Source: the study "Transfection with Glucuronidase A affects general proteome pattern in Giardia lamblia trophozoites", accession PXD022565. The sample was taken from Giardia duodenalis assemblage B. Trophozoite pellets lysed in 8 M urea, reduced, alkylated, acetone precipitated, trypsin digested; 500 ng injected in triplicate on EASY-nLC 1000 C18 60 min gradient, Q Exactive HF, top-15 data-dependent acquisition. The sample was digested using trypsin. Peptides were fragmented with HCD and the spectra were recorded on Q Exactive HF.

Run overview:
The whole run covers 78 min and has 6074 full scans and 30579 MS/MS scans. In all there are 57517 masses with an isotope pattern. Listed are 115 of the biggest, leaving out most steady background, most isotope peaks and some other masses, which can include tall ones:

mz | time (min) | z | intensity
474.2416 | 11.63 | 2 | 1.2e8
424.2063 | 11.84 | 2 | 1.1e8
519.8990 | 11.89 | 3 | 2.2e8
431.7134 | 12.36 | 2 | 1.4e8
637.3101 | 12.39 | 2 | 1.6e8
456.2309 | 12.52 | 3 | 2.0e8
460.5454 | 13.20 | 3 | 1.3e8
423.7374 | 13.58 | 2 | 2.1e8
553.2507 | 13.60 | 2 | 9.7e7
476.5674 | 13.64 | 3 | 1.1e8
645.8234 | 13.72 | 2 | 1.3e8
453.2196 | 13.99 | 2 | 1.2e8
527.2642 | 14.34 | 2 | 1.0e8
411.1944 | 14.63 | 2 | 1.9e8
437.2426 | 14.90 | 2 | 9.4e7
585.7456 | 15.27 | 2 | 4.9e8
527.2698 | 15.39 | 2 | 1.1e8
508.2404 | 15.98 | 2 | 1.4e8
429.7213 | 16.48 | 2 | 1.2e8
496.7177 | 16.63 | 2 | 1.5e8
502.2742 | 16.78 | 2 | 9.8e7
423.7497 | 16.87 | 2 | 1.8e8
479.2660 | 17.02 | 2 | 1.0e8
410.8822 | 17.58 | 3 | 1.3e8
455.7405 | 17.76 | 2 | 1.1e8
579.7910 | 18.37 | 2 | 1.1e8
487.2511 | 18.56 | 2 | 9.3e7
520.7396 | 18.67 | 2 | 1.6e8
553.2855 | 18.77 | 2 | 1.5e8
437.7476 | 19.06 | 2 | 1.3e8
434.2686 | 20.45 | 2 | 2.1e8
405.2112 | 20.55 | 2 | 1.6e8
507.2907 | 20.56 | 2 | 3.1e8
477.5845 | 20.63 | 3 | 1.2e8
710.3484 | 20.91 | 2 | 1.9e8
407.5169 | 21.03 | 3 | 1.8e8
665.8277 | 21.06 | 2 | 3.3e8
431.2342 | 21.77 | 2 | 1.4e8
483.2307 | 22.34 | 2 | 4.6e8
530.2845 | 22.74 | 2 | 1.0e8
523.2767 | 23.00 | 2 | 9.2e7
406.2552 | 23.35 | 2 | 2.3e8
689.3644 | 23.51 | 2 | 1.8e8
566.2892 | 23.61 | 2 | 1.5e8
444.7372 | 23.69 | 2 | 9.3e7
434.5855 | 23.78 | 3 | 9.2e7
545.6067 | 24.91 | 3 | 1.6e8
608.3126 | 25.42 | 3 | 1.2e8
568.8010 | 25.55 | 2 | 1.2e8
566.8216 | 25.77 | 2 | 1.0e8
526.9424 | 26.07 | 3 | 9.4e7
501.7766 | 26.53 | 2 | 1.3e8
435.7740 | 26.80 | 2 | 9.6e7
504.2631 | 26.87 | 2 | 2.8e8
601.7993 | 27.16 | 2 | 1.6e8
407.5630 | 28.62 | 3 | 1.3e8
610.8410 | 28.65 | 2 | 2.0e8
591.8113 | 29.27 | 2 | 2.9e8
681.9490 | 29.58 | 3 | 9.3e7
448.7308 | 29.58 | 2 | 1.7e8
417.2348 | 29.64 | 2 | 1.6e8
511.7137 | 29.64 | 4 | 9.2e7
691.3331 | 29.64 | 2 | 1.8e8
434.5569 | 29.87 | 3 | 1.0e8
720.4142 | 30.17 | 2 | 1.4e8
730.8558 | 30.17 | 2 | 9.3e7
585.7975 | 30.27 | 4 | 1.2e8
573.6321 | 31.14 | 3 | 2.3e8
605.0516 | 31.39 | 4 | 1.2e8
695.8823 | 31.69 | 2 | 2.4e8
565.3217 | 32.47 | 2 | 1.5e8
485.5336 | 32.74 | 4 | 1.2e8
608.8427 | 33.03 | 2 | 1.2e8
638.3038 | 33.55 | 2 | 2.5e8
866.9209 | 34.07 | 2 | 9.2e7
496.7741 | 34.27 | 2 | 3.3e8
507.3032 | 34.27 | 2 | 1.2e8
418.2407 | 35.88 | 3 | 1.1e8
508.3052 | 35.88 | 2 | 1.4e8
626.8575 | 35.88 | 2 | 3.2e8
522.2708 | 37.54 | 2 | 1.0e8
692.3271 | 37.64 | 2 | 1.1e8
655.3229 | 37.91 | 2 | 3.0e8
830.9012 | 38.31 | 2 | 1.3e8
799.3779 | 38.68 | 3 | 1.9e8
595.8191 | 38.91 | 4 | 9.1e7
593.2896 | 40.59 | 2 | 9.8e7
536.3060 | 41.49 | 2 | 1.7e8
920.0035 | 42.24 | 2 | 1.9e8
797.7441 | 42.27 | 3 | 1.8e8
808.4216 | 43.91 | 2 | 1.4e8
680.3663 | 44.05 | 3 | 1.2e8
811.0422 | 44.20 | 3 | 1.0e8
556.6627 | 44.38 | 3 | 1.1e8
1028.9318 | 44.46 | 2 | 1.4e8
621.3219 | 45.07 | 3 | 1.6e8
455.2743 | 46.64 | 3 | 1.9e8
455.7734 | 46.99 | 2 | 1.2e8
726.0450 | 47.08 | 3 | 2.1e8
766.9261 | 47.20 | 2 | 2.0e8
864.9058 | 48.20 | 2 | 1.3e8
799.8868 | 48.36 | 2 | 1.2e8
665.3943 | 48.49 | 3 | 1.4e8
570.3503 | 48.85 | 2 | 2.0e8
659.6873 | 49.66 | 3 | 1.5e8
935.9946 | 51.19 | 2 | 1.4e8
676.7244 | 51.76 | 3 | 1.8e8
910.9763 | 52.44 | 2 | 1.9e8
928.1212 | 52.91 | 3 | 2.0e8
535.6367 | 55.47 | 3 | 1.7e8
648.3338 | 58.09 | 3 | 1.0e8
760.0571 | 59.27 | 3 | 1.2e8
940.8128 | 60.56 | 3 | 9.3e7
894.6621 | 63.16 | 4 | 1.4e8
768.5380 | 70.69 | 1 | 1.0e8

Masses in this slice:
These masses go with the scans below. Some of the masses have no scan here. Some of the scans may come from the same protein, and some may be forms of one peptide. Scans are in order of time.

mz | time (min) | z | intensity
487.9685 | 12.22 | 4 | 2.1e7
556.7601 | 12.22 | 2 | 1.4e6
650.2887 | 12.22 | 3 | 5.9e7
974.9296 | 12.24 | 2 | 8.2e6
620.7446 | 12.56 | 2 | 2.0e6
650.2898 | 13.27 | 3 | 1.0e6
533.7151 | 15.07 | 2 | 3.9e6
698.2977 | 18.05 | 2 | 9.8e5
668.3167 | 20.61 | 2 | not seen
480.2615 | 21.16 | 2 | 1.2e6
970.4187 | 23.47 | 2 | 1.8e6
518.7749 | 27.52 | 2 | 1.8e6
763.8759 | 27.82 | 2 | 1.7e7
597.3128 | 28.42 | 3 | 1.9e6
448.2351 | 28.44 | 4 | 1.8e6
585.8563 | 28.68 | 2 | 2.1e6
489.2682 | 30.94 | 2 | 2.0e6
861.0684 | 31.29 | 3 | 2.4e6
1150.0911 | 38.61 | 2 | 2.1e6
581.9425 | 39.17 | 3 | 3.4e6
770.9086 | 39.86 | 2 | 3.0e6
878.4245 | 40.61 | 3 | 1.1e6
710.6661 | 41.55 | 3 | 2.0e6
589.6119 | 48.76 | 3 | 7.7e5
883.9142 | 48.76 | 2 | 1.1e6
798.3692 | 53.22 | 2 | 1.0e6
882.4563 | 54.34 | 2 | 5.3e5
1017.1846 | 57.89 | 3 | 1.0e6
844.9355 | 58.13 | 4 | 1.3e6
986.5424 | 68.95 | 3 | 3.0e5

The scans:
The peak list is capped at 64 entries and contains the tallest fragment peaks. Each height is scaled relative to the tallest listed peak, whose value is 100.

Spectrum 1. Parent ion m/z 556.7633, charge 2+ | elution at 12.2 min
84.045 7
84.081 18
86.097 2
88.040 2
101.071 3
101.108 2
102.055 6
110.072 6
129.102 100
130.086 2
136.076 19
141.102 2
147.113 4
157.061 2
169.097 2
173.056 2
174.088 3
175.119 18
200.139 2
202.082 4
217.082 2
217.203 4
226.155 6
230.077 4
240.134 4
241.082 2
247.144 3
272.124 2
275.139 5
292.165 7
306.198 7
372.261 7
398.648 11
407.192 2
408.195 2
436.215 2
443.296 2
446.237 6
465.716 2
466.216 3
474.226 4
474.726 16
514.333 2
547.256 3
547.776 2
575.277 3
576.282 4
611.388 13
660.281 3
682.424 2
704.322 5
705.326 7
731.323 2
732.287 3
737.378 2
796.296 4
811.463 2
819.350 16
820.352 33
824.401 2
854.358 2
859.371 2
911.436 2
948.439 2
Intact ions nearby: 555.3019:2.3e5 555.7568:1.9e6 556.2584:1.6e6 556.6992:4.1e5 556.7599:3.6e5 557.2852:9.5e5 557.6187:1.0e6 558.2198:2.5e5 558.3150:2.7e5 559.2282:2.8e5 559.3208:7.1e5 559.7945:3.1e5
Possible sequences:
* NSSSSTLSSSR: 90%
Assigned peaks: 86.097 is imm(L/I); 174.088 is a2+; 175.119 is y1+; 202.082 is b2+; 436.215 is y4+; 660.281 is b7-NH3+; 737.378 is y7+; 824.401 is y8+; 911.436 is y9+

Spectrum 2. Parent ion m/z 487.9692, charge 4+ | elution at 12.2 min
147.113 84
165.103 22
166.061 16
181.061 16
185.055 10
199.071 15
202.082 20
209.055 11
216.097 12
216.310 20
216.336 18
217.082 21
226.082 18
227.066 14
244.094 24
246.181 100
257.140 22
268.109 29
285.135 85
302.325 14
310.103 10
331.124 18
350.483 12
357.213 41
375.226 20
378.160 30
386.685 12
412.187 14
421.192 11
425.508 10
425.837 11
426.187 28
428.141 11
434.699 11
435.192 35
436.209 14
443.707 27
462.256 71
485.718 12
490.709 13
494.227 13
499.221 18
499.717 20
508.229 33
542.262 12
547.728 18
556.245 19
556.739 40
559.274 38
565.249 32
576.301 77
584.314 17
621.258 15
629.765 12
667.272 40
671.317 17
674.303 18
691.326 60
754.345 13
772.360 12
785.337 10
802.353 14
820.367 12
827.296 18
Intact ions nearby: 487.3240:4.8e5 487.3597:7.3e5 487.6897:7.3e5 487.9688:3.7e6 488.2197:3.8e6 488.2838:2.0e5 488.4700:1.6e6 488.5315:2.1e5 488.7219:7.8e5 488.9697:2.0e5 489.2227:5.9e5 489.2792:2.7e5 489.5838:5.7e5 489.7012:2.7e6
Possible sequences:
* FHKEETNENEDNSEVK: 99%
Assigned peaks: 147.113 is y1+; 199.071 is internal SE-H2O; 202.082 is internal NS; 216.097 is internal TN; 217.082 is internal SE; 226.082 is internal NE-H2O; 244.094 is internal NE; 246.181 is y2+; 257.140 is a2+; 285.135 is b2+; 331.124 is internal NSE; 357.213 is y3-H2O+; 375.226 is y3+; 386.685 is b6++; 434.699 is b7-H2O++; 435.192 is b7-NH3++; 443.707 is b7++; 462.256 is y4+; 499.221 is b8-H2O++; 499.717 is b8-NH3++; 508.229 is b8++; 556.245 is b9-H2O++; 556.739 is b9-NH3++; 559.274 is y5-NH3+; 565.249 is b9++; 576.301 is y5+; 621.258 is b10-NH3++; 629.765 is b10++; 671.317 is b5+; 674.303 is y6-NH3+; 691.326 is y6+; 754.345 is b6-H2O+; 772.360 is b6+; 802.353 is y7-H2O+; 820.367 is y7+

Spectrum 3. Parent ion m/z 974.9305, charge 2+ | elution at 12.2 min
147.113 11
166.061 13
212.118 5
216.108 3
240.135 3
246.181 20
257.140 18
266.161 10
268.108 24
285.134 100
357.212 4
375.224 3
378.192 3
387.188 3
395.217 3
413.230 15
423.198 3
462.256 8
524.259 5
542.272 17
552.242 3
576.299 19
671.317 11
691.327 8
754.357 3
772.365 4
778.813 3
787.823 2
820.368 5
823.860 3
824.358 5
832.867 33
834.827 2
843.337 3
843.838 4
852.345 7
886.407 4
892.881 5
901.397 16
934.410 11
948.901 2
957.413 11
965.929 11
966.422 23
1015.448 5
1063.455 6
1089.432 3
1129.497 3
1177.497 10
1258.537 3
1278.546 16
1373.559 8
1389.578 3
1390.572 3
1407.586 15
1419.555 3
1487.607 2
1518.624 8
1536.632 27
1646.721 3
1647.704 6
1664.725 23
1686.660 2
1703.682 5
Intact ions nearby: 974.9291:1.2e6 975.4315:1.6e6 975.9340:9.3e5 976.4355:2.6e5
The same neutral mass as scan 2, in a different charge state and at about the same time. Shared peaks include that scan's b6+, y1+, y2+, y3+, y4+, y5+, y6+ and y7+.
Possible sequences:
* FHKEETNENEDNSEVK: 99%
Assigned peaks: 147.113 is y1+; 246.181 is y2+; 257.140 is a2+; 266.161 is internal HK; 285.134 is b2+; 357.212 is y3-H2O+; 375.224 is y3+; 387.188 is internal KEE; 395.217 is b3-H2O+; 413.230 is b3+; 462.256 is y4+; 524.259 is b4-H2O+; 542.272 is b4+; 576.299 is y5+; 671.317 is b5+; 691.327 is y6+; 754.357 is b6-H2O+; 772.365 is b6+; 778.813 is b13-H2O++; 787.823 is b13++; 820.368 is y7+; 823.860 is y14-H2O++; 824.358 is y14-NH3++; 832.867 is y14++; 843.337 is b14-H2O++; 843.838 is b14-NH3++; 852.345 is b14++; 886.407 is b7+; 901.397 is y15++; 934.410 is y8+; 965.929 is precursor-H2O++; 966.422 is precursor-NH3++; 1015.448 is b8+; 1063.455 is y9+; 1129.497 is b9+; 1177.497 is y10+; 1258.537 is b10+; 1278.546 is y11+; 1373.559 is b11+; 1389.578 is y12-H2O+; 1390.572 is y12-NH3+; 1407.586 is y12+; 1487.607 is b12+; 1518.624 is y13-H2O+; 1536.632 is y13+; 1646.721 is y14-H2O+; 1647.704 is y14-NH3+; 1664.725 is y14+; 1686.660 is b14-NH3+; 1703.682 is b14+

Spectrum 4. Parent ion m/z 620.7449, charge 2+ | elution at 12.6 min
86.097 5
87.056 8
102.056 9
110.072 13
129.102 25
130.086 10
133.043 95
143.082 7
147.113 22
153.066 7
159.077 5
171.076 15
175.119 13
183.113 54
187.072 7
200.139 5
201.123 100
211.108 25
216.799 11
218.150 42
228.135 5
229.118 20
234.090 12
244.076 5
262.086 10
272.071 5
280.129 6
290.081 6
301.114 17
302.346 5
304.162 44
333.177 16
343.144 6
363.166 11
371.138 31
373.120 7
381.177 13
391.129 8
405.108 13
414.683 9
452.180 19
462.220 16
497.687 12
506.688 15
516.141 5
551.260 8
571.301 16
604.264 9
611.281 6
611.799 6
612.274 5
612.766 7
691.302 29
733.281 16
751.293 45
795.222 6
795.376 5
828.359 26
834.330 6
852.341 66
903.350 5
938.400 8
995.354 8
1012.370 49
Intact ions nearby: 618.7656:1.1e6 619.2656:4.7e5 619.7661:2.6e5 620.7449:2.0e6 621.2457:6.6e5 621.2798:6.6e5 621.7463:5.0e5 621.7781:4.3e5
Possible sequences:
* EVC(cam)TEC(cam)EDAK: 99%
Assigned peaks: 102.056 is a1+; 129.102 is y1-H2O+; 130.086 is y1-NH3+; 133.043 is imm(C(cam)); 147.113 is y1+; 200.139 is y2-H2O+; 201.123 is a2+; 211.108 is b2-H2O+; 218.150 is y2+; 229.118 is b2+; 234.090 is internal C(cam)T-CO; 244.076 is internal C(cam)T-H2O; 262.086 is internal C(cam)T; 272.071 is internal EC(cam)-H2O; 290.081 is internal EC(cam); 333.177 is y3+; 371.138 is b3-H2O+; 373.120 is internal C(cam)TE-H2O; 391.129 is internal C(cam)TE; 405.108 is internal C(cam)ED; 462.220 is y4+; 497.687 is y8-H2O++; 506.688 is y8++; 733.281 is y6-H2O+; 751.293 is y6+; 834.330 is y7-H2O+; 852.341 is y7+; 995.354 is y8-NH3+; 1012.370 is y8+
Looks chimeric with: DANLHSANDER, charge 2, m/z 621.28; its peaks: 175.119 is y1+; 187.072 is b2+; 301.114 is b3+; 304.162 is y2+; 551.260 is b5+; 691.302 is y6+; 828.359 is y7+; 938.400 is b9+

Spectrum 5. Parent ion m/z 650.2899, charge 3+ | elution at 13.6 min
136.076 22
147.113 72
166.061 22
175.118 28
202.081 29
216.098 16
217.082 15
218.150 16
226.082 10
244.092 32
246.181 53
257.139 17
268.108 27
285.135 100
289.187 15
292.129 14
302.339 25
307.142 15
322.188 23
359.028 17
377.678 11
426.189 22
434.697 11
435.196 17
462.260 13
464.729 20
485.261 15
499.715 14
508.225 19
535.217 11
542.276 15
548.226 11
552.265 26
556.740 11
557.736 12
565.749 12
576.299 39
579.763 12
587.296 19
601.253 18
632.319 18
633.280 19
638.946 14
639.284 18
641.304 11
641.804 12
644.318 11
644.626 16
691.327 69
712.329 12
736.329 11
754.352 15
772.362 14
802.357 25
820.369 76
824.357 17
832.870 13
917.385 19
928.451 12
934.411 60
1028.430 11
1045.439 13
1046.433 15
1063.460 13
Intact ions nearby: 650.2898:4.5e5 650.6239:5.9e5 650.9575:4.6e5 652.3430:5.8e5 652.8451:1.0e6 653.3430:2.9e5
The same neutral mass as scan 2, in a different charge state. The peaks in common include that scan's b6+, b8++, y1+, y2+, y4+, y5+, y6+ and y7+.
Possible sequences:
* FHKEETNENEDNSEVK: 99%
Assigned peaks: 147.113 is y1+; 202.081 is internal NS; 216.098 is internal TN; 217.082 is internal SE; 226.082 is internal NE-H2O; 244.092 is internal NE; 246.181 is y2+; 257.139 is a2+; 285.135 is b2+; 377.678 is b6-H2O++; 434.697 is b7-H2O++; 435.196 is b7-NH3++; 462.260 is y4+; 499.715 is b8-NH3++; 508.225 is b8++; 542.276 is b4+; 556.740 is b9-NH3++; 576.299 is y5+; 691.327 is y6+; 754.352 is b6-H2O+; 772.362 is b6+; 802.357 is y7-H2O+; 820.369 is y7+; 824.357 is y14-NH3++; 832.870 is y14++; 917.385 is y8-NH3+; 934.411 is y8+; 1045.439 is y9-H2O+; 1046.433 is y9-NH3+; 1063.460 is y9+

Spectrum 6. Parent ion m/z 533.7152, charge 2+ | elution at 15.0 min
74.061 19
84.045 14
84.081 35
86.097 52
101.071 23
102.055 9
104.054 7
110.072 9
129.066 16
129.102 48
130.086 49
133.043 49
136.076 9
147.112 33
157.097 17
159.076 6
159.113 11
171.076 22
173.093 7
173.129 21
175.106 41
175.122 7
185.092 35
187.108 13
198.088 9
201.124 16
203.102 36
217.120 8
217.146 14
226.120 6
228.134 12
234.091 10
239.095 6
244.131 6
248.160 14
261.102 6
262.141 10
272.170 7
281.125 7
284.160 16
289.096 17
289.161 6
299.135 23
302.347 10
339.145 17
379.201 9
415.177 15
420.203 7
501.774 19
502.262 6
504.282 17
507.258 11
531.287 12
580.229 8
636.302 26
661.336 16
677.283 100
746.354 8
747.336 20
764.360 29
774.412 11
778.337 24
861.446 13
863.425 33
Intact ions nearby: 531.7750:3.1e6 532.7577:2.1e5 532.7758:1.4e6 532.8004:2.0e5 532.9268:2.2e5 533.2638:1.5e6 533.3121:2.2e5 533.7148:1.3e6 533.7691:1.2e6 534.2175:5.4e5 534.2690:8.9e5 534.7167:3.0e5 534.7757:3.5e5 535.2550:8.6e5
Possible sequences:
* GAC(cam)TPC(cam)MGGR: 99%
Assigned peaks: 74.061 is imm(T); 101.071 is a2+; 104.054 is imm(M); 129.066 is b2+; 133.043 is imm(C(cam)); 175.122 is y1+; 261.102 is a3+; 289.096 is b3+; 289.161 is y3+; 339.145 is y6++; 420.203 is y4+; 580.229 is y5+; 677.283 is y6+; 778.337 is y7+

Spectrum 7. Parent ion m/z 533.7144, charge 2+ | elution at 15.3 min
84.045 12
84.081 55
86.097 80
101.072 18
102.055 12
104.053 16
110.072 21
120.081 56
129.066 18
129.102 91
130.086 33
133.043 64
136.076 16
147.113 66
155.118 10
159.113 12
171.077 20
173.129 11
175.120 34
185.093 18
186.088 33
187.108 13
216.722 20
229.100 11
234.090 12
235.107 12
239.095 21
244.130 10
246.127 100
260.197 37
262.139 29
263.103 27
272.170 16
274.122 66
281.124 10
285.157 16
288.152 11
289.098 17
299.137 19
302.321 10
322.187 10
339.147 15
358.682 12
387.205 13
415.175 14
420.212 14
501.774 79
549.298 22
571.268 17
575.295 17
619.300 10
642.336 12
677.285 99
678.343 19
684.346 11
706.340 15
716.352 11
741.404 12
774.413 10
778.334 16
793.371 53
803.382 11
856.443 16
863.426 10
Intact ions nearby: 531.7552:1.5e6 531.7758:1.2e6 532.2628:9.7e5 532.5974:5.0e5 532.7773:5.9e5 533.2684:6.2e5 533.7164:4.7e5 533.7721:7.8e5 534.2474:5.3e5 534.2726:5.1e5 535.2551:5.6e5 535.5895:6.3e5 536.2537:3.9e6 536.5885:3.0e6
Same precursor as scan 6 and at about the same time. Recurring here: that scan's b2+, b3+, y1+, y6+, y6++ and y7+.
Possible sequences:
* GAC(cam)TPC(cam)MGGR: 90%
Assigned peaks: 101.072 is a2+; 104.053 is imm(M); 129.066 is b2+; 133.043 is imm(C(cam)); 175.120 is y1+; 289.098 is b3+; 339.147 is y6++; 677.285 is y6+; 778.334 is y7+

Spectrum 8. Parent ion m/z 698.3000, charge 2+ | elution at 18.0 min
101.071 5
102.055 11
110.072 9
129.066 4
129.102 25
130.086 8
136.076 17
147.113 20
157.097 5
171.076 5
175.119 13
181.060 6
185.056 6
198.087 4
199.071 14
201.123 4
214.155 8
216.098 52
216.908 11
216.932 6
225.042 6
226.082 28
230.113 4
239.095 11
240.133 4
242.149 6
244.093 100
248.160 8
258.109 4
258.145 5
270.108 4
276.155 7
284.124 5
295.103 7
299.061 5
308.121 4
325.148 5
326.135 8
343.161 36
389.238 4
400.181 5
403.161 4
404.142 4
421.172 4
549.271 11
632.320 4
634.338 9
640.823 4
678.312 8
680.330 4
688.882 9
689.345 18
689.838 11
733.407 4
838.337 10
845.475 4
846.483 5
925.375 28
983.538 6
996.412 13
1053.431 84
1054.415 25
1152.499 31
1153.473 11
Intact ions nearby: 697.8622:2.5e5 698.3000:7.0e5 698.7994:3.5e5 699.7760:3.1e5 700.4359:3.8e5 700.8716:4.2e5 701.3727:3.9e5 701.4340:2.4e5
Possible sequences:
* NEVGASC(cam)EC(cam)IEK: 99%
Assigned peaks: 101.071 is internal GA-CO; 102.055 is imm(E); 129.066 is internal GA; 129.102 is y1-H2O+; 130.086 is y1-NH3+; 147.113 is y1+; 157.097 is internal VG; 216.098 is a2+; 226.082 is b2-H2O+; 244.093 is b2+; 258.145 is y2-H2O+; 276.155 is y2+; 325.148 is b3-H2O+; 326.135 is b3-NH3+; 343.161 is b3+; 389.238 is y3+; 400.181 is b4+; 403.161 is internal EC(cam)I; 549.271 is y4+; 678.312 is y5+; 838.337 is y6+; 925.375 is y7+; 996.412 is y8+; 1053.431 is y9+; 1152.499 is y10+

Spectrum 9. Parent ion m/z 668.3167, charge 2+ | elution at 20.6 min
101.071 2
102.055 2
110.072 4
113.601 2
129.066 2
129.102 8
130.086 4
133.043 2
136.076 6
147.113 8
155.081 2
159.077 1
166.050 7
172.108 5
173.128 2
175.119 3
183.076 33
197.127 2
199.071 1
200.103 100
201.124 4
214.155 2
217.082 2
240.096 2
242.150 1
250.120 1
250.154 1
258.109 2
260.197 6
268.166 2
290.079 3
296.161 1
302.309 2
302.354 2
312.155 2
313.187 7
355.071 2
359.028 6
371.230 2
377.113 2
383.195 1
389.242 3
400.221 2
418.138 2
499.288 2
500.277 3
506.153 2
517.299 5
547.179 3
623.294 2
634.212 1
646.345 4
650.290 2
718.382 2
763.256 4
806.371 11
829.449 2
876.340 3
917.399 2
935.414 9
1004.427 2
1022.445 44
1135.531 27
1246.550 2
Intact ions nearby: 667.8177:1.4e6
Possible sequences:
* AQISEC(cam)EQELK as its M+1 isotope: 99%
Assigned peaks: 101.071 is imm(Q); 102.055 is imm(E); 129.102 is y1-H2O+; 130.086 is y1-NH3+; 133.043 is imm(C(cam)); 147.113 is y1+; 172.108 is a2+; 173.128 is internal IS-CO; 183.076 is b2-NH3+; 199.071 is internal SE-H2O; 200.103 is b2+; 201.124 is internal IS; 214.155 is internal QI-CO; 217.082 is internal SE; 240.096 is internal EQ-H2O; 242.150 is internal QI; 258.109 is internal EQ; 260.197 is y2+; 290.079 is internal EC(cam); 296.161 is b3-NH3+; 313.187 is b3+; 371.230 is y3-H2O+; 377.113 is internal SEC(cam); 383.195 is b4-NH3+; 389.242 is y3+; 400.221 is b4+; 418.138 is internal C(cam)EQ; 499.288 is y4-H2O+; 500.277 is y4-NH3+; 506.153 is internal SEC(cam)E; 517.299 is y4+; 547.179 is internal EC(cam)EQ; 623.294 is y10-H2O++; 646.345 is y5+; 806.371 is y6+; 917.399 is y7-H2O+; 935.414 is y7+; 1004.427 is y8-H2O+; 1022.445 is y8+; 1135.531 is y9+

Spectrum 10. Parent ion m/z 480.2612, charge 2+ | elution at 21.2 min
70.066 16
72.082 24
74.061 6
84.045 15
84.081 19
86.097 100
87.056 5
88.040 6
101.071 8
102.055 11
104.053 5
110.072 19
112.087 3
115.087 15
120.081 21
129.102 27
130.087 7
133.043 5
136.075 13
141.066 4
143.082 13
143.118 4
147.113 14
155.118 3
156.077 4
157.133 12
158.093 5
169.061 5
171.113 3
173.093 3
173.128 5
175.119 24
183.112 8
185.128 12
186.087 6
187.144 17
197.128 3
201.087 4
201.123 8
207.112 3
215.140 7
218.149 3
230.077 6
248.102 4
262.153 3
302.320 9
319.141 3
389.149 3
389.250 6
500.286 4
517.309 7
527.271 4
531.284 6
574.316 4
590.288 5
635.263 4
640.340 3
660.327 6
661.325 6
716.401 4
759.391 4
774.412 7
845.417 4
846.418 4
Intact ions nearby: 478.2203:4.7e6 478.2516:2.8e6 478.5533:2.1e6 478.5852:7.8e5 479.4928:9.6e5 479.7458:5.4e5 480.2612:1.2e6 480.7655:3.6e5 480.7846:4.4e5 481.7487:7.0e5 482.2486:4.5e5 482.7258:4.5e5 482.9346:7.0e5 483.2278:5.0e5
Possible sequences:
* LSVEEVQR: 99%
Assigned peaks: 72.082 is imm(V); 84.045 is imm(E-H2O); 86.097 is imm(L/I); 101.071 is imm(Q); 102.055 is imm(E); 112.087 is imm(R-NH3); 158.093 is y1-NH3+; 173.128 is a2+; 175.119 is y1+; 183.112 is b2-H2O+; 201.123 is b2+; 531.284 is y4+; 660.327 is y5+; 759.391 is y6+; 846.418 is y7+

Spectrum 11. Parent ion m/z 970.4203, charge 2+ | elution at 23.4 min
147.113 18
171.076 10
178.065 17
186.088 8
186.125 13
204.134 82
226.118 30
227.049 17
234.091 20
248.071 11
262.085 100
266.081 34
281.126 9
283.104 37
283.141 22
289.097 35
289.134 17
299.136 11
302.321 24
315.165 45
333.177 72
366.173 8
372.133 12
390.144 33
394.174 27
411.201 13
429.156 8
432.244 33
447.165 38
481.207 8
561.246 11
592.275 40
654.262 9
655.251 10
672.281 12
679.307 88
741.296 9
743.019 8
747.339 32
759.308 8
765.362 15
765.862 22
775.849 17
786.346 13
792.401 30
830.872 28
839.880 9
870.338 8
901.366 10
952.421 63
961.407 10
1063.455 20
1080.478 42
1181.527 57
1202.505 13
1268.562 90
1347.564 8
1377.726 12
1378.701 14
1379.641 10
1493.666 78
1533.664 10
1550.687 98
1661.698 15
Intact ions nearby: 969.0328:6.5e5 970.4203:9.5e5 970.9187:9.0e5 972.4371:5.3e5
Possible sequences:
* TC(cam)QGPQSTQC(cam)LSC(cam)VEGK: 99%
Assigned peaks: 147.113 is y1+; 186.088 is internal QG; 186.125 is y2-H2O+; 204.134 is y2+; 226.118 is internal PQ; 234.091 is a2+; 248.071 is internal SC(cam); 262.085 is b2+; 283.141 is internal QGP; 289.097 is internal C(cam)Q; 315.165 is y3-H2O+; 333.177 is y3+; 372.133 is b3-H2O+; 390.144 is b3+; 411.201 is internal QGPQ; 429.156 is b4-H2O+; 432.244 is y4+; 447.165 is b4+; 592.275 is y5+; 654.262 is b6-H2O+; 655.251 is b6-NH3+; 672.281 is b6+; 679.307 is y6+; 741.296 is b7-H2O+; 747.339 is y13++; 759.308 is b7+; 775.849 is y14++; 830.872 is y15-H2O++; 839.880 is y15++; 952.421 is y8+; 961.407 is precursor-H2O++; 1063.455 is y9-NH3+; 1080.478 is y9+; 1181.527 is y10+; 1268.562 is y11+; 1493.666 is y13+; 1533.664 is y14-NH3+; 1550.687 is y14+

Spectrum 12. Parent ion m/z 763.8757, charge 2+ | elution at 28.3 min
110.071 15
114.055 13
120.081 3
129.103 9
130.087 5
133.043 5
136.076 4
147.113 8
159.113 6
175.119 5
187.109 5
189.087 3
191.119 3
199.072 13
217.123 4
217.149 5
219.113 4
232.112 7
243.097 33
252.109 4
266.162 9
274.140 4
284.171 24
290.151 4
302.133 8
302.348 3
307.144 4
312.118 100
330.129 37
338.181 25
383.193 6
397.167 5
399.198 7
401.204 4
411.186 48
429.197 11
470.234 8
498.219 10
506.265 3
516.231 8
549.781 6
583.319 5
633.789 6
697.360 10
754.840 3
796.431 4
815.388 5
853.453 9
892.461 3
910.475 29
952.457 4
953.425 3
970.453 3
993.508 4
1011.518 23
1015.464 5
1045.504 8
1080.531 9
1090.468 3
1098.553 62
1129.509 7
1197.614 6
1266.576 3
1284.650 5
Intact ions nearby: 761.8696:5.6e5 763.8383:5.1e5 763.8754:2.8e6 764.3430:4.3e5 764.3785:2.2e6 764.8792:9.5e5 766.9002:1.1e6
Possible sequences:
* (ac)-AESVSTGGVNLADHK: 99%
Assigned peaks: 110.071 is imm(H); 114.055 is b1+; 129.103 is y1-H2O+; 130.087 is y1-NH3+; 147.113 is y1+; 159.113 is internal SV-CO; 187.109 is internal SV; 189.087 is internal ST; 243.097 is b2+; 266.162 is y2-H2O+; 274.140 is internal SVS; 284.171 is y2+; 302.133 is a3+; 312.118 is b3-H2O+; 330.129 is b3+; 399.198 is y3+; 401.204 is a4+; 411.186 is b4-H2O+; 429.197 is b4+; 470.234 is y4+; 498.219 is b5-H2O+; 506.265 is y10++; 516.231 is b5+; 549.781 is y11++; 583.319 is y5+; 697.360 is y6+; 796.431 is y7+; 853.453 is y8+; 892.461 is y9-H2O+; 910.475 is y9+; 993.508 is y10-H2O+; 1011.518 is y10+; 1080.531 is y11-H2O+; 1098.553 is y11+; 1197.614 is y12+; 1284.650 is y13+

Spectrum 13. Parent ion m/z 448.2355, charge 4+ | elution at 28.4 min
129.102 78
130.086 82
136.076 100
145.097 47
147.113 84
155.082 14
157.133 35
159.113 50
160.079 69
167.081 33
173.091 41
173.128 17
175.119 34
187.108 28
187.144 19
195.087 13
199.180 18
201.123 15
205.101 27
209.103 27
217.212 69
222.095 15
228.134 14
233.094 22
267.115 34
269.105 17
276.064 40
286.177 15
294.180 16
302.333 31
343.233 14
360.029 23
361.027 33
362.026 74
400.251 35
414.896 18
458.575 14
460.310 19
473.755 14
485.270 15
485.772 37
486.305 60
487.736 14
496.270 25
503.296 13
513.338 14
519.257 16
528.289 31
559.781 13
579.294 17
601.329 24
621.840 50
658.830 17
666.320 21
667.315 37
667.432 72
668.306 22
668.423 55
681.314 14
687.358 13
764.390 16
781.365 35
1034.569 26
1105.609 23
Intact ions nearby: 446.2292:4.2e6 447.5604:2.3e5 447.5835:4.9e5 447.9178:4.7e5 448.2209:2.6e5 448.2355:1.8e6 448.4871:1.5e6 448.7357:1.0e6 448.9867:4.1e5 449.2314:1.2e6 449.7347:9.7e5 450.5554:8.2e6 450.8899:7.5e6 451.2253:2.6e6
Possible sequences:
* MTALMHAAQQGHIGPVK: 99%
Assigned peaks: 129.102 is y1-H2O+; 130.086 is y1-NH3+; 147.113 is y1+; 205.101 is a2+; 233.094 is b2+; 286.177 is internal TAL; 343.233 is y3+; 400.251 is y4+; 414.896 is y12+++; 458.575 is y13+++; 473.755 is y9-NH3++; 496.270 is y14+++; 513.338 is y5+; 621.840 is y12++; 687.358 is y13++; 1034.569 is y10+; 1105.609 is y11+

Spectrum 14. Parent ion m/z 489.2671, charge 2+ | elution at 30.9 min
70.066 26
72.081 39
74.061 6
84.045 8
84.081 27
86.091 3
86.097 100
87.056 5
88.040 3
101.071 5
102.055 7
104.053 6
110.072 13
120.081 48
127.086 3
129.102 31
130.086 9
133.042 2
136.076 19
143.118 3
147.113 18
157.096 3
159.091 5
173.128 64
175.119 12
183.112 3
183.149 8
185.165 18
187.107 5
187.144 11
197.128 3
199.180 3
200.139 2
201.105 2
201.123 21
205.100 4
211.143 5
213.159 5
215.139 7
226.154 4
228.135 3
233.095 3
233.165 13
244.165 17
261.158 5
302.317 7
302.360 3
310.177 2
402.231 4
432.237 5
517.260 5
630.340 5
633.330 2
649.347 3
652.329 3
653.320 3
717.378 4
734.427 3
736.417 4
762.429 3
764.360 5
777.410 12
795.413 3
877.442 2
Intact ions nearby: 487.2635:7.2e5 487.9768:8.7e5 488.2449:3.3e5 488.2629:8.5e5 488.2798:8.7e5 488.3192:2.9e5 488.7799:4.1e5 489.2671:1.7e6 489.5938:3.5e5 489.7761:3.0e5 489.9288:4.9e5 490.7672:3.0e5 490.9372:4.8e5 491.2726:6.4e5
Possible sequences:
* SIFLDSAPK: 99%
Assigned peaks: 70.066 is imm(P); 84.081 is imm(K-NH3); 86.097 is imm(L/I); 88.040 is imm(D); 120.081 is imm(F); 129.102 is y1-H2O+; 130.086 is y1-NH3+; 147.113 is y1+; 173.128 is a2+; 183.112 is b2-H2O+; 201.123 is b2+; 226.154 is y2-H2O+; 233.165 is internal IF-CO; 244.165 is y2+; 261.158 is internal IF; 402.231 is y4+; 517.260 is y5+; 630.340 is y6+; 777.410 is y7+

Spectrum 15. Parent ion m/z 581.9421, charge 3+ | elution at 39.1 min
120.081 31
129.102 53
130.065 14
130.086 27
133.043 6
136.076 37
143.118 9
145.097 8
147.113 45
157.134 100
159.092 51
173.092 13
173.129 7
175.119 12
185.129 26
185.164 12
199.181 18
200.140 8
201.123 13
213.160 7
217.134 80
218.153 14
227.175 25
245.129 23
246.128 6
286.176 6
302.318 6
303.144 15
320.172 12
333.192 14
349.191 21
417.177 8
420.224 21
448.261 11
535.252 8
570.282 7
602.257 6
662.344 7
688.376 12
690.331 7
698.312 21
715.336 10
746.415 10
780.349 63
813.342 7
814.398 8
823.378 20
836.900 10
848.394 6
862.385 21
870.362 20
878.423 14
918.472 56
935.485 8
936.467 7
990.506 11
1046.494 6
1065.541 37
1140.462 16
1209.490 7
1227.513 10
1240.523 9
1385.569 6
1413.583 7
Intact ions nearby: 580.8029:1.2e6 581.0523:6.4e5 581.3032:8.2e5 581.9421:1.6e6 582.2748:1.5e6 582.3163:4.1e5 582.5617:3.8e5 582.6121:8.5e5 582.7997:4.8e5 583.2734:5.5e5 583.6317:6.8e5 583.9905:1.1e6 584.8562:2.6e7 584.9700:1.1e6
Possible sequences:
* ALYRPSWGDYDSWK: 99%
Assigned peaks: 129.102 is y1-H2O+; 130.086 is y1-NH3+; 136.076 is imm(Y); 147.113 is y1+; 157.134 is a2+; 159.092 is imm(W); 185.129 is b2+; 333.192 is y2+; 420.224 is y3+; 535.252 is y4+; 688.376 is b6+; 698.312 is y5+; 780.349 is y12++; 813.342 is y6+; 870.362 is y7+; 1240.523 is y10+

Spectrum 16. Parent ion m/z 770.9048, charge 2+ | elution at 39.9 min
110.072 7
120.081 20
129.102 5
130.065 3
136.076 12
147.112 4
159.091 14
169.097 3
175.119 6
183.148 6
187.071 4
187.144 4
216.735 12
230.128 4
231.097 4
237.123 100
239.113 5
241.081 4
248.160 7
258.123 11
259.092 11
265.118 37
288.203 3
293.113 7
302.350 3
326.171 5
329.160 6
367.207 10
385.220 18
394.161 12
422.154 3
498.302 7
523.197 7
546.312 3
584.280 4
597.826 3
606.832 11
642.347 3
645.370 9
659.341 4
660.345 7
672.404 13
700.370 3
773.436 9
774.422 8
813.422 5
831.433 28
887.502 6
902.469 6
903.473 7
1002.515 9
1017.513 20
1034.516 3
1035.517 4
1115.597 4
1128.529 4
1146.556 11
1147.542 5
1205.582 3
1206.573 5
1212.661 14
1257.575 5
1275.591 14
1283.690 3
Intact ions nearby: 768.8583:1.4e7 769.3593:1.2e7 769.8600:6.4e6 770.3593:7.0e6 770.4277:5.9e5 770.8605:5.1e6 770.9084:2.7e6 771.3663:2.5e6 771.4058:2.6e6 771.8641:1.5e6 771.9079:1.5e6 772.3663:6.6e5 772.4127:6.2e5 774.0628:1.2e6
Possible sequences:
* WAAPLDNTPITVSR: 90%
Assigned peaks: 159.091 is imm(W); 175.119 is y1+; 230.128 is a2+; 258.123 is b2+; 329.160 is b3+; 597.826 is y11-H2O++; 606.832 is y11++; 642.347 is y12++; 672.404 is y6+; 773.436 is y7+; 887.502 is y8+; 1002.515 is y9+; 1115.597 is y10+; 1212.661 is y11+; 1283.690 is y12+

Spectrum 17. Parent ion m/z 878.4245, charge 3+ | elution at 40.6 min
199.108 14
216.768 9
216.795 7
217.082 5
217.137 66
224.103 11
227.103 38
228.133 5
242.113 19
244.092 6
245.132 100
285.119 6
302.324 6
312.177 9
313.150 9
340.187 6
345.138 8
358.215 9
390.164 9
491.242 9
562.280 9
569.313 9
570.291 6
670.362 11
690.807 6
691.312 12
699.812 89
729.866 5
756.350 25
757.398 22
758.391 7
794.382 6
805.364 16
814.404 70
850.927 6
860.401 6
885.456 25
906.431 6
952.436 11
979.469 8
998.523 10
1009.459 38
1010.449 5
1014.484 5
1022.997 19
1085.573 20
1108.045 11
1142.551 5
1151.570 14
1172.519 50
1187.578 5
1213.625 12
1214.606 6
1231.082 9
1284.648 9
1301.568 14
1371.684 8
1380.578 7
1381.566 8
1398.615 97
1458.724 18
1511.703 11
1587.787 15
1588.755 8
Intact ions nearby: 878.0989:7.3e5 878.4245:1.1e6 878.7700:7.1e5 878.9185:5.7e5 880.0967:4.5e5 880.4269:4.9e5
Possible sequences:
* ATSASGLSEQIESSAQSLQSTGSLHR as its M+1 isotope: 80%
Assigned peaks: 242.113 is b3-H2O+; 312.177 is y2+; 313.150 is b4-H2O+; 345.138 is internal SEQ; 569.313 is y5+; 570.291 is b7-H2O+; 670.362 is y6+; 729.866 is y14++; 757.398 is y7+; 794.382 is y15++; 850.927 is y16++; 885.456 is y8+; 906.431 is y17-NH3++; 979.469 is y18++; 998.523 is y9+; 1014.484 is y19-NH3++; 1022.997 is y19++; 1085.573 is y10+; 1108.045 is y21++; 1142.551 is y22-H2O++; 1151.570 is y22++; 1213.625 is y11+; 1284.648 is y12+; 1371.684 is y13+; 1458.724 is y14+; 1587.787 is y15+

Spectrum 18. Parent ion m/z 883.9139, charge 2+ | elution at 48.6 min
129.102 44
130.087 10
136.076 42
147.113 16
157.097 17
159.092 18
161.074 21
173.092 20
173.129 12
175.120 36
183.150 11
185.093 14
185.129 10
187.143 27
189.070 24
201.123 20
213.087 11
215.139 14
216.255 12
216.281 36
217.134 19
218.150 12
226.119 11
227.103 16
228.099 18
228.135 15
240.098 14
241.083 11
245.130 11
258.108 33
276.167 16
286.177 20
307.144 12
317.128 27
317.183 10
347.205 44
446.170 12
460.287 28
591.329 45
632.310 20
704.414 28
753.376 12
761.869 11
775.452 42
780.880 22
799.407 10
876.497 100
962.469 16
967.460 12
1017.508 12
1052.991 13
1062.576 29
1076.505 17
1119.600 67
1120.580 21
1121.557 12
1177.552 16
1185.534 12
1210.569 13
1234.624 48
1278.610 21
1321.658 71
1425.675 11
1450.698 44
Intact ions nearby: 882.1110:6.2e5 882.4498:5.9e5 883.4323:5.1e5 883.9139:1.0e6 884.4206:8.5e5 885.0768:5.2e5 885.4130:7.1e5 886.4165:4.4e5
Possible sequences:
* GMQESDGWTALMIATR: 99%
Assigned peaks: 159.092 is imm(W); 161.074 is a2+; 173.092 is internal TA; 175.120 is y1+; 185.129 is internal AL; 189.070 is b2+; 240.098 is internal QE-H2O; 245.130 is internal LM; 258.108 is internal QE; 276.167 is y2+; 286.177 is internal TAL; 317.128 is b3+; 347.205 is y3+; 446.170 is b4+; 460.287 is y4+; 591.329 is y5+; 704.414 is y6+; 775.452 is y7+; 780.880 is y14-H2O++; 876.497 is y8+; 1062.576 is y9+; 1119.600 is y10+; 1234.624 is y11+; 1321.658 is y12+; 1450.698 is y13+

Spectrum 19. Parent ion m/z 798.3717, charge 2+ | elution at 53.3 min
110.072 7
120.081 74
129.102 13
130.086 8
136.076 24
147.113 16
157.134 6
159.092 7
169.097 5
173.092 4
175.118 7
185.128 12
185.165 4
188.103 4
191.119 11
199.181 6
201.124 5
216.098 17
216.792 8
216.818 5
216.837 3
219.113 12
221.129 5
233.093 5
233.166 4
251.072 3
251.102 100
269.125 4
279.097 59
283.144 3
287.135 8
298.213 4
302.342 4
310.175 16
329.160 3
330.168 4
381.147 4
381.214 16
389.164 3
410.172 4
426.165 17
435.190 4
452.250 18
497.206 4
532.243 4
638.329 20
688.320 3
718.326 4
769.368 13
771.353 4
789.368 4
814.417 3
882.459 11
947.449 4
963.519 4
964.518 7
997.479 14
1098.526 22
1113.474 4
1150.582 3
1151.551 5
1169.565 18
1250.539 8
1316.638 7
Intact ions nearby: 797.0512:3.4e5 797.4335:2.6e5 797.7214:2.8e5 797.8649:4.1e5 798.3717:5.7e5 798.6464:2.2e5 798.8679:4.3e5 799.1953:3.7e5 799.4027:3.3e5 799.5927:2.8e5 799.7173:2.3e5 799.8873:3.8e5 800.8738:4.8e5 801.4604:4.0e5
Possible sequences:
* DYFATDLMWAAYK as its M+1 isotope: 99%
Assigned peaks: 120.081 is imm(F); 129.102 is y1-H2O+; 130.086 is y1-NH3+; 136.076 is imm(Y); 147.113 is y1+; 159.092 is imm(W); 173.092 is internal AT; 191.119 is internal FA-CO; 219.113 is internal FA; 251.102 is a2+; 279.097 is b2+; 310.175 is y2+; 329.160 is internal WAA; 330.168 is internal TDL; 381.214 is y3+; 389.164 is internal MWA; 426.165 is b3+; 435.190 is internal FATD; 452.250 is y4+; 497.206 is b4+; 638.329 is y5+; 769.368 is y6+; 882.459 is y7+; 997.479 is y8+; 1098.526 is y9+; 1151.551 is y10-H2O+; 1169.565 is y10+; 1316.638 is y11+

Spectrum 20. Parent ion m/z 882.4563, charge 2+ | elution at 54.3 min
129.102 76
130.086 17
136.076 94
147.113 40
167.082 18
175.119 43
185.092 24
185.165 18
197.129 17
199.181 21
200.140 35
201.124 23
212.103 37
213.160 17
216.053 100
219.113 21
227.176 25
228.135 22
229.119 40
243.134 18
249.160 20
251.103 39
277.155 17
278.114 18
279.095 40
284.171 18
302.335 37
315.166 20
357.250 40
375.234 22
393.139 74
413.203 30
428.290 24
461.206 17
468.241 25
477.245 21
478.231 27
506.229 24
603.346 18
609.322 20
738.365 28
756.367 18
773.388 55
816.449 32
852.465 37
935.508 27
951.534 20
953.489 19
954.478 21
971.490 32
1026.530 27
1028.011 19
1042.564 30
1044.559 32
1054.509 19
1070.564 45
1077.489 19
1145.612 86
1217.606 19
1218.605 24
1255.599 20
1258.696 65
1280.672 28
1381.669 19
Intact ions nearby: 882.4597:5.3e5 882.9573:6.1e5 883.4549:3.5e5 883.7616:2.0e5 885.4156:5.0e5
Possible sequences:
* DYNIITNDVILDSLR: 90%
Assigned peaks: 136.076 is imm(Y); 175.119 is y1+; 251.103 is a2+; 279.095 is b2+; 375.234 is y3+; 393.139 is b3+; 478.231 is a4+; 506.229 is b4+; 603.346 is y5+; 816.449 is y14-NH3++; 1044.559 is y9+; 1145.612 is y10+; 1258.696 is y11+

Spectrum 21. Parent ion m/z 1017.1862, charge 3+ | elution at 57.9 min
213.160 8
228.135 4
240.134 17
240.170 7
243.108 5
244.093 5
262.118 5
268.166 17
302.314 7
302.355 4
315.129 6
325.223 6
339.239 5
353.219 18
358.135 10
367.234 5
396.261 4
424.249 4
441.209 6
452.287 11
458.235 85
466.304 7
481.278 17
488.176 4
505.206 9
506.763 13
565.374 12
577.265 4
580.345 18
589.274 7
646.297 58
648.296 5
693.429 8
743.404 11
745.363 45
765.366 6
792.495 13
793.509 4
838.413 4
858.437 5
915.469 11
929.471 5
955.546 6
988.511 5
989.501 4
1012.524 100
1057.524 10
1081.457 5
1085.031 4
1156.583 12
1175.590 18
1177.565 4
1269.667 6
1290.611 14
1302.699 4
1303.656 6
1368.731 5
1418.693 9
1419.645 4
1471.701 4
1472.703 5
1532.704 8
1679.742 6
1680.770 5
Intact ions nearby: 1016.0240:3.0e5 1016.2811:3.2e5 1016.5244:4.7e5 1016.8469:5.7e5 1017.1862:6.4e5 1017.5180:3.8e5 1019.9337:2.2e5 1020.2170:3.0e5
Possible sequences:
* LVPAAIQVYGEQVFNQDYPGIVGMPADR as its M+2 isotope: 95%
Assigned peaks: 213.160 is b2+; 228.135 is internal QV; 240.134 is internal PAA; 243.108 is internal NQ; 244.093 is internal QD; 262.118 is internal FN; 268.166 is internal VPA; 315.129 is internal GEQ; 353.219 is internal PAAI; 358.135 is internal NQD; 367.234 is internal PGIV; 441.209 is y4-NH3+; 452.287 is b5+; 458.235 is y4+; 481.278 is internal PAAIQ; 505.206 is internal FNQD; 506.763 is y10++; 565.374 is b6+; 580.345 is internal PAAIQV; 589.274 is y5+; 646.297 is y6+; 693.429 is b7+; 745.363 is y7+; 792.495 is b8+; 858.437 is y8+; 915.469 is y9+; 955.546 is b9+; 1012.524 is y10+; 1175.590 is y11+; 1269.667 is b12+; 1290.611 is y12+; 1368.731 is b13+; 1418.693 is y13+; 1532.704 is y14+

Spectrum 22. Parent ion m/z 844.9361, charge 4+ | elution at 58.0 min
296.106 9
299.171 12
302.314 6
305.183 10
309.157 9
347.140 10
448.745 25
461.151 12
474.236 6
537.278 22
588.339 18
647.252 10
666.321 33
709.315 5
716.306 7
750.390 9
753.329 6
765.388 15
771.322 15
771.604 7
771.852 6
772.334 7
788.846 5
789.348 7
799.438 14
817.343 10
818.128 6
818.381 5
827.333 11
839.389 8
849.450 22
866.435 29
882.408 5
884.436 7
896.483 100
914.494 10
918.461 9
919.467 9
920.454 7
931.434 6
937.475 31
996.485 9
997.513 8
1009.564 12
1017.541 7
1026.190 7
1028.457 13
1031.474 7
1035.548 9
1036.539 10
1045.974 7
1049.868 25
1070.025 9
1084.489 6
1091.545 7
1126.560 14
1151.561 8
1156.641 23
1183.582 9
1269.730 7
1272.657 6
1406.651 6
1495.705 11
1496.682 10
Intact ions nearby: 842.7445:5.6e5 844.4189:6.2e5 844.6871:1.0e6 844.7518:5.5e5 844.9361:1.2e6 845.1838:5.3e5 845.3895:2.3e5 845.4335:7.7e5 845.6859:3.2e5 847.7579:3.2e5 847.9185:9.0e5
Possible sequences: unassigned

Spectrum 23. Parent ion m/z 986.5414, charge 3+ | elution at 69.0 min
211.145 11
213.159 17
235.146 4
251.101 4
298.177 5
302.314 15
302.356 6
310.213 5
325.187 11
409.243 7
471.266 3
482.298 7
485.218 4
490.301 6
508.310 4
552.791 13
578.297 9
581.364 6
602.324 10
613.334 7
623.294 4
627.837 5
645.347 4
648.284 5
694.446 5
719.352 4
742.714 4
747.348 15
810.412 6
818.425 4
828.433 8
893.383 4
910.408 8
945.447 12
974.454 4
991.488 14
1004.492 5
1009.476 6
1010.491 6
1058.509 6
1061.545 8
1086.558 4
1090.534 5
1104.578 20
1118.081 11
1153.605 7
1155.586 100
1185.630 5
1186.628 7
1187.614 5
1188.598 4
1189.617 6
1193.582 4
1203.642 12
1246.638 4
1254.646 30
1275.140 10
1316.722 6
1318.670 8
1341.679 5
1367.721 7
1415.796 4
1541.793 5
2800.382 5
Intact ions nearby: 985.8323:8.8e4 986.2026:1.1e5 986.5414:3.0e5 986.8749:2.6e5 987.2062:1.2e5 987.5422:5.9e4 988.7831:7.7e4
Possible sequences:
* VIPLSALMNTYLVSSIVPLNC(cam)YVYVK as its M+1 isotope: 95%
Assigned peaks: 211.145 is internal IP; 213.159 is b2+; 298.177 is internal PLS; 310.213 is b3+; 325.187 is internal PLN; 409.243 is y3+; 482.298 is internal PLSAL; 485.218 is internal PLNC(cam); 490.301 is y4-H2O+; 508.310 is y4+; 578.297 is y9++; 581.364 is b6+; 613.334 is internal PLSALM; 627.837 is y10++; 648.284 is internal PLNC(cam)Y; 694.446 is b7+; 747.348 is internal PLNC(cam)YV; 945.447 is y7+; 1155.586 is y9+; 1185.630 is b11-H2O+; 1186.628 is b11-NH3+; 1203.642 is b11+; 1254.646 is y10+; 1316.722 is b12+; 1367.721 is y11+; 1415.796 is b13+; 1541.793 is y13+

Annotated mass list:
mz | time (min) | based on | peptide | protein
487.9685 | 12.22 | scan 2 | FHKEETNENEDNSEVK | -
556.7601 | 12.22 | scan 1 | NSSSSTLSSSR | -
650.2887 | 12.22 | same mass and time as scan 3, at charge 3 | FHKEETNENEDNSEVK | -
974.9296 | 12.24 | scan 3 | FHKEETNENEDNSEVK | -
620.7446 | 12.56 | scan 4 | EVC(cam)TEC(cam)EDAK | -
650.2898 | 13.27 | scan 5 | FHKEETNENEDNSEVK | -
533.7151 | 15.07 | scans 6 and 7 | GAC(cam)TPC(cam)MGGR | -
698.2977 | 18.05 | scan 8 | NEVGASC(cam)EC(cam)IEK | -
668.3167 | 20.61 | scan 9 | AQISEC(cam)EQELK as its M+1 isotope | -
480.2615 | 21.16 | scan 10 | LSVEEVQR | -
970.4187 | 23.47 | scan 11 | TC(cam)QGPQSTQC(cam)LSC(cam)VEGK | -
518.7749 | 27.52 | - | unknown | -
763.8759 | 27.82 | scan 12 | (ac)-AESVSTGGVNLADHK | -
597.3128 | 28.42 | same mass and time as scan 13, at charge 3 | MTALMHAAQQGHIGPVK | -
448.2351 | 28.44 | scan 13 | MTALMHAAQQGHIGPVK | -
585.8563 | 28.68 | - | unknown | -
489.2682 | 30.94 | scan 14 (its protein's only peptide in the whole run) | SIFLDSAPK | Uncharacterized protein (A0A132NZS7) (rests on one peptide)
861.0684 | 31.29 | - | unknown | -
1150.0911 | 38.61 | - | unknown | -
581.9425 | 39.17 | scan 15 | ALYRPSWGDYDSWK | -
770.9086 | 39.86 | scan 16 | WAAPLDNTPITVSR | -
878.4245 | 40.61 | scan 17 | ATSASGLSEQIESSAQSLQSTGSLHR as its M+1 isotope (uncertain) | -
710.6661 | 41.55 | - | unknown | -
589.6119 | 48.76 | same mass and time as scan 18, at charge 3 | GMQESDGWTALMIATR | -
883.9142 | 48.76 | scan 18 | GMQESDGWTALMIATR | -
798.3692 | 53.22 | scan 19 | DYFATDLMWAAYK as its M+1 isotope | -
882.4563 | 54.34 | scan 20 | DYNIITNDVILDSLR | -
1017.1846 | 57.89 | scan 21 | LVPAAIQVYGEQVFNQDYPGIVGMPADR as its M+2 isotope | -
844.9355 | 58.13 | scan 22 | unknown | -
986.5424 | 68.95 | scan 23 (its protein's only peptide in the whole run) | VIPLSALMNTYLVSSIVPLNC(cam)YVYVK as its M+1 isotope | Uncharacterized protein (A0A132NV82) (rests on one peptide)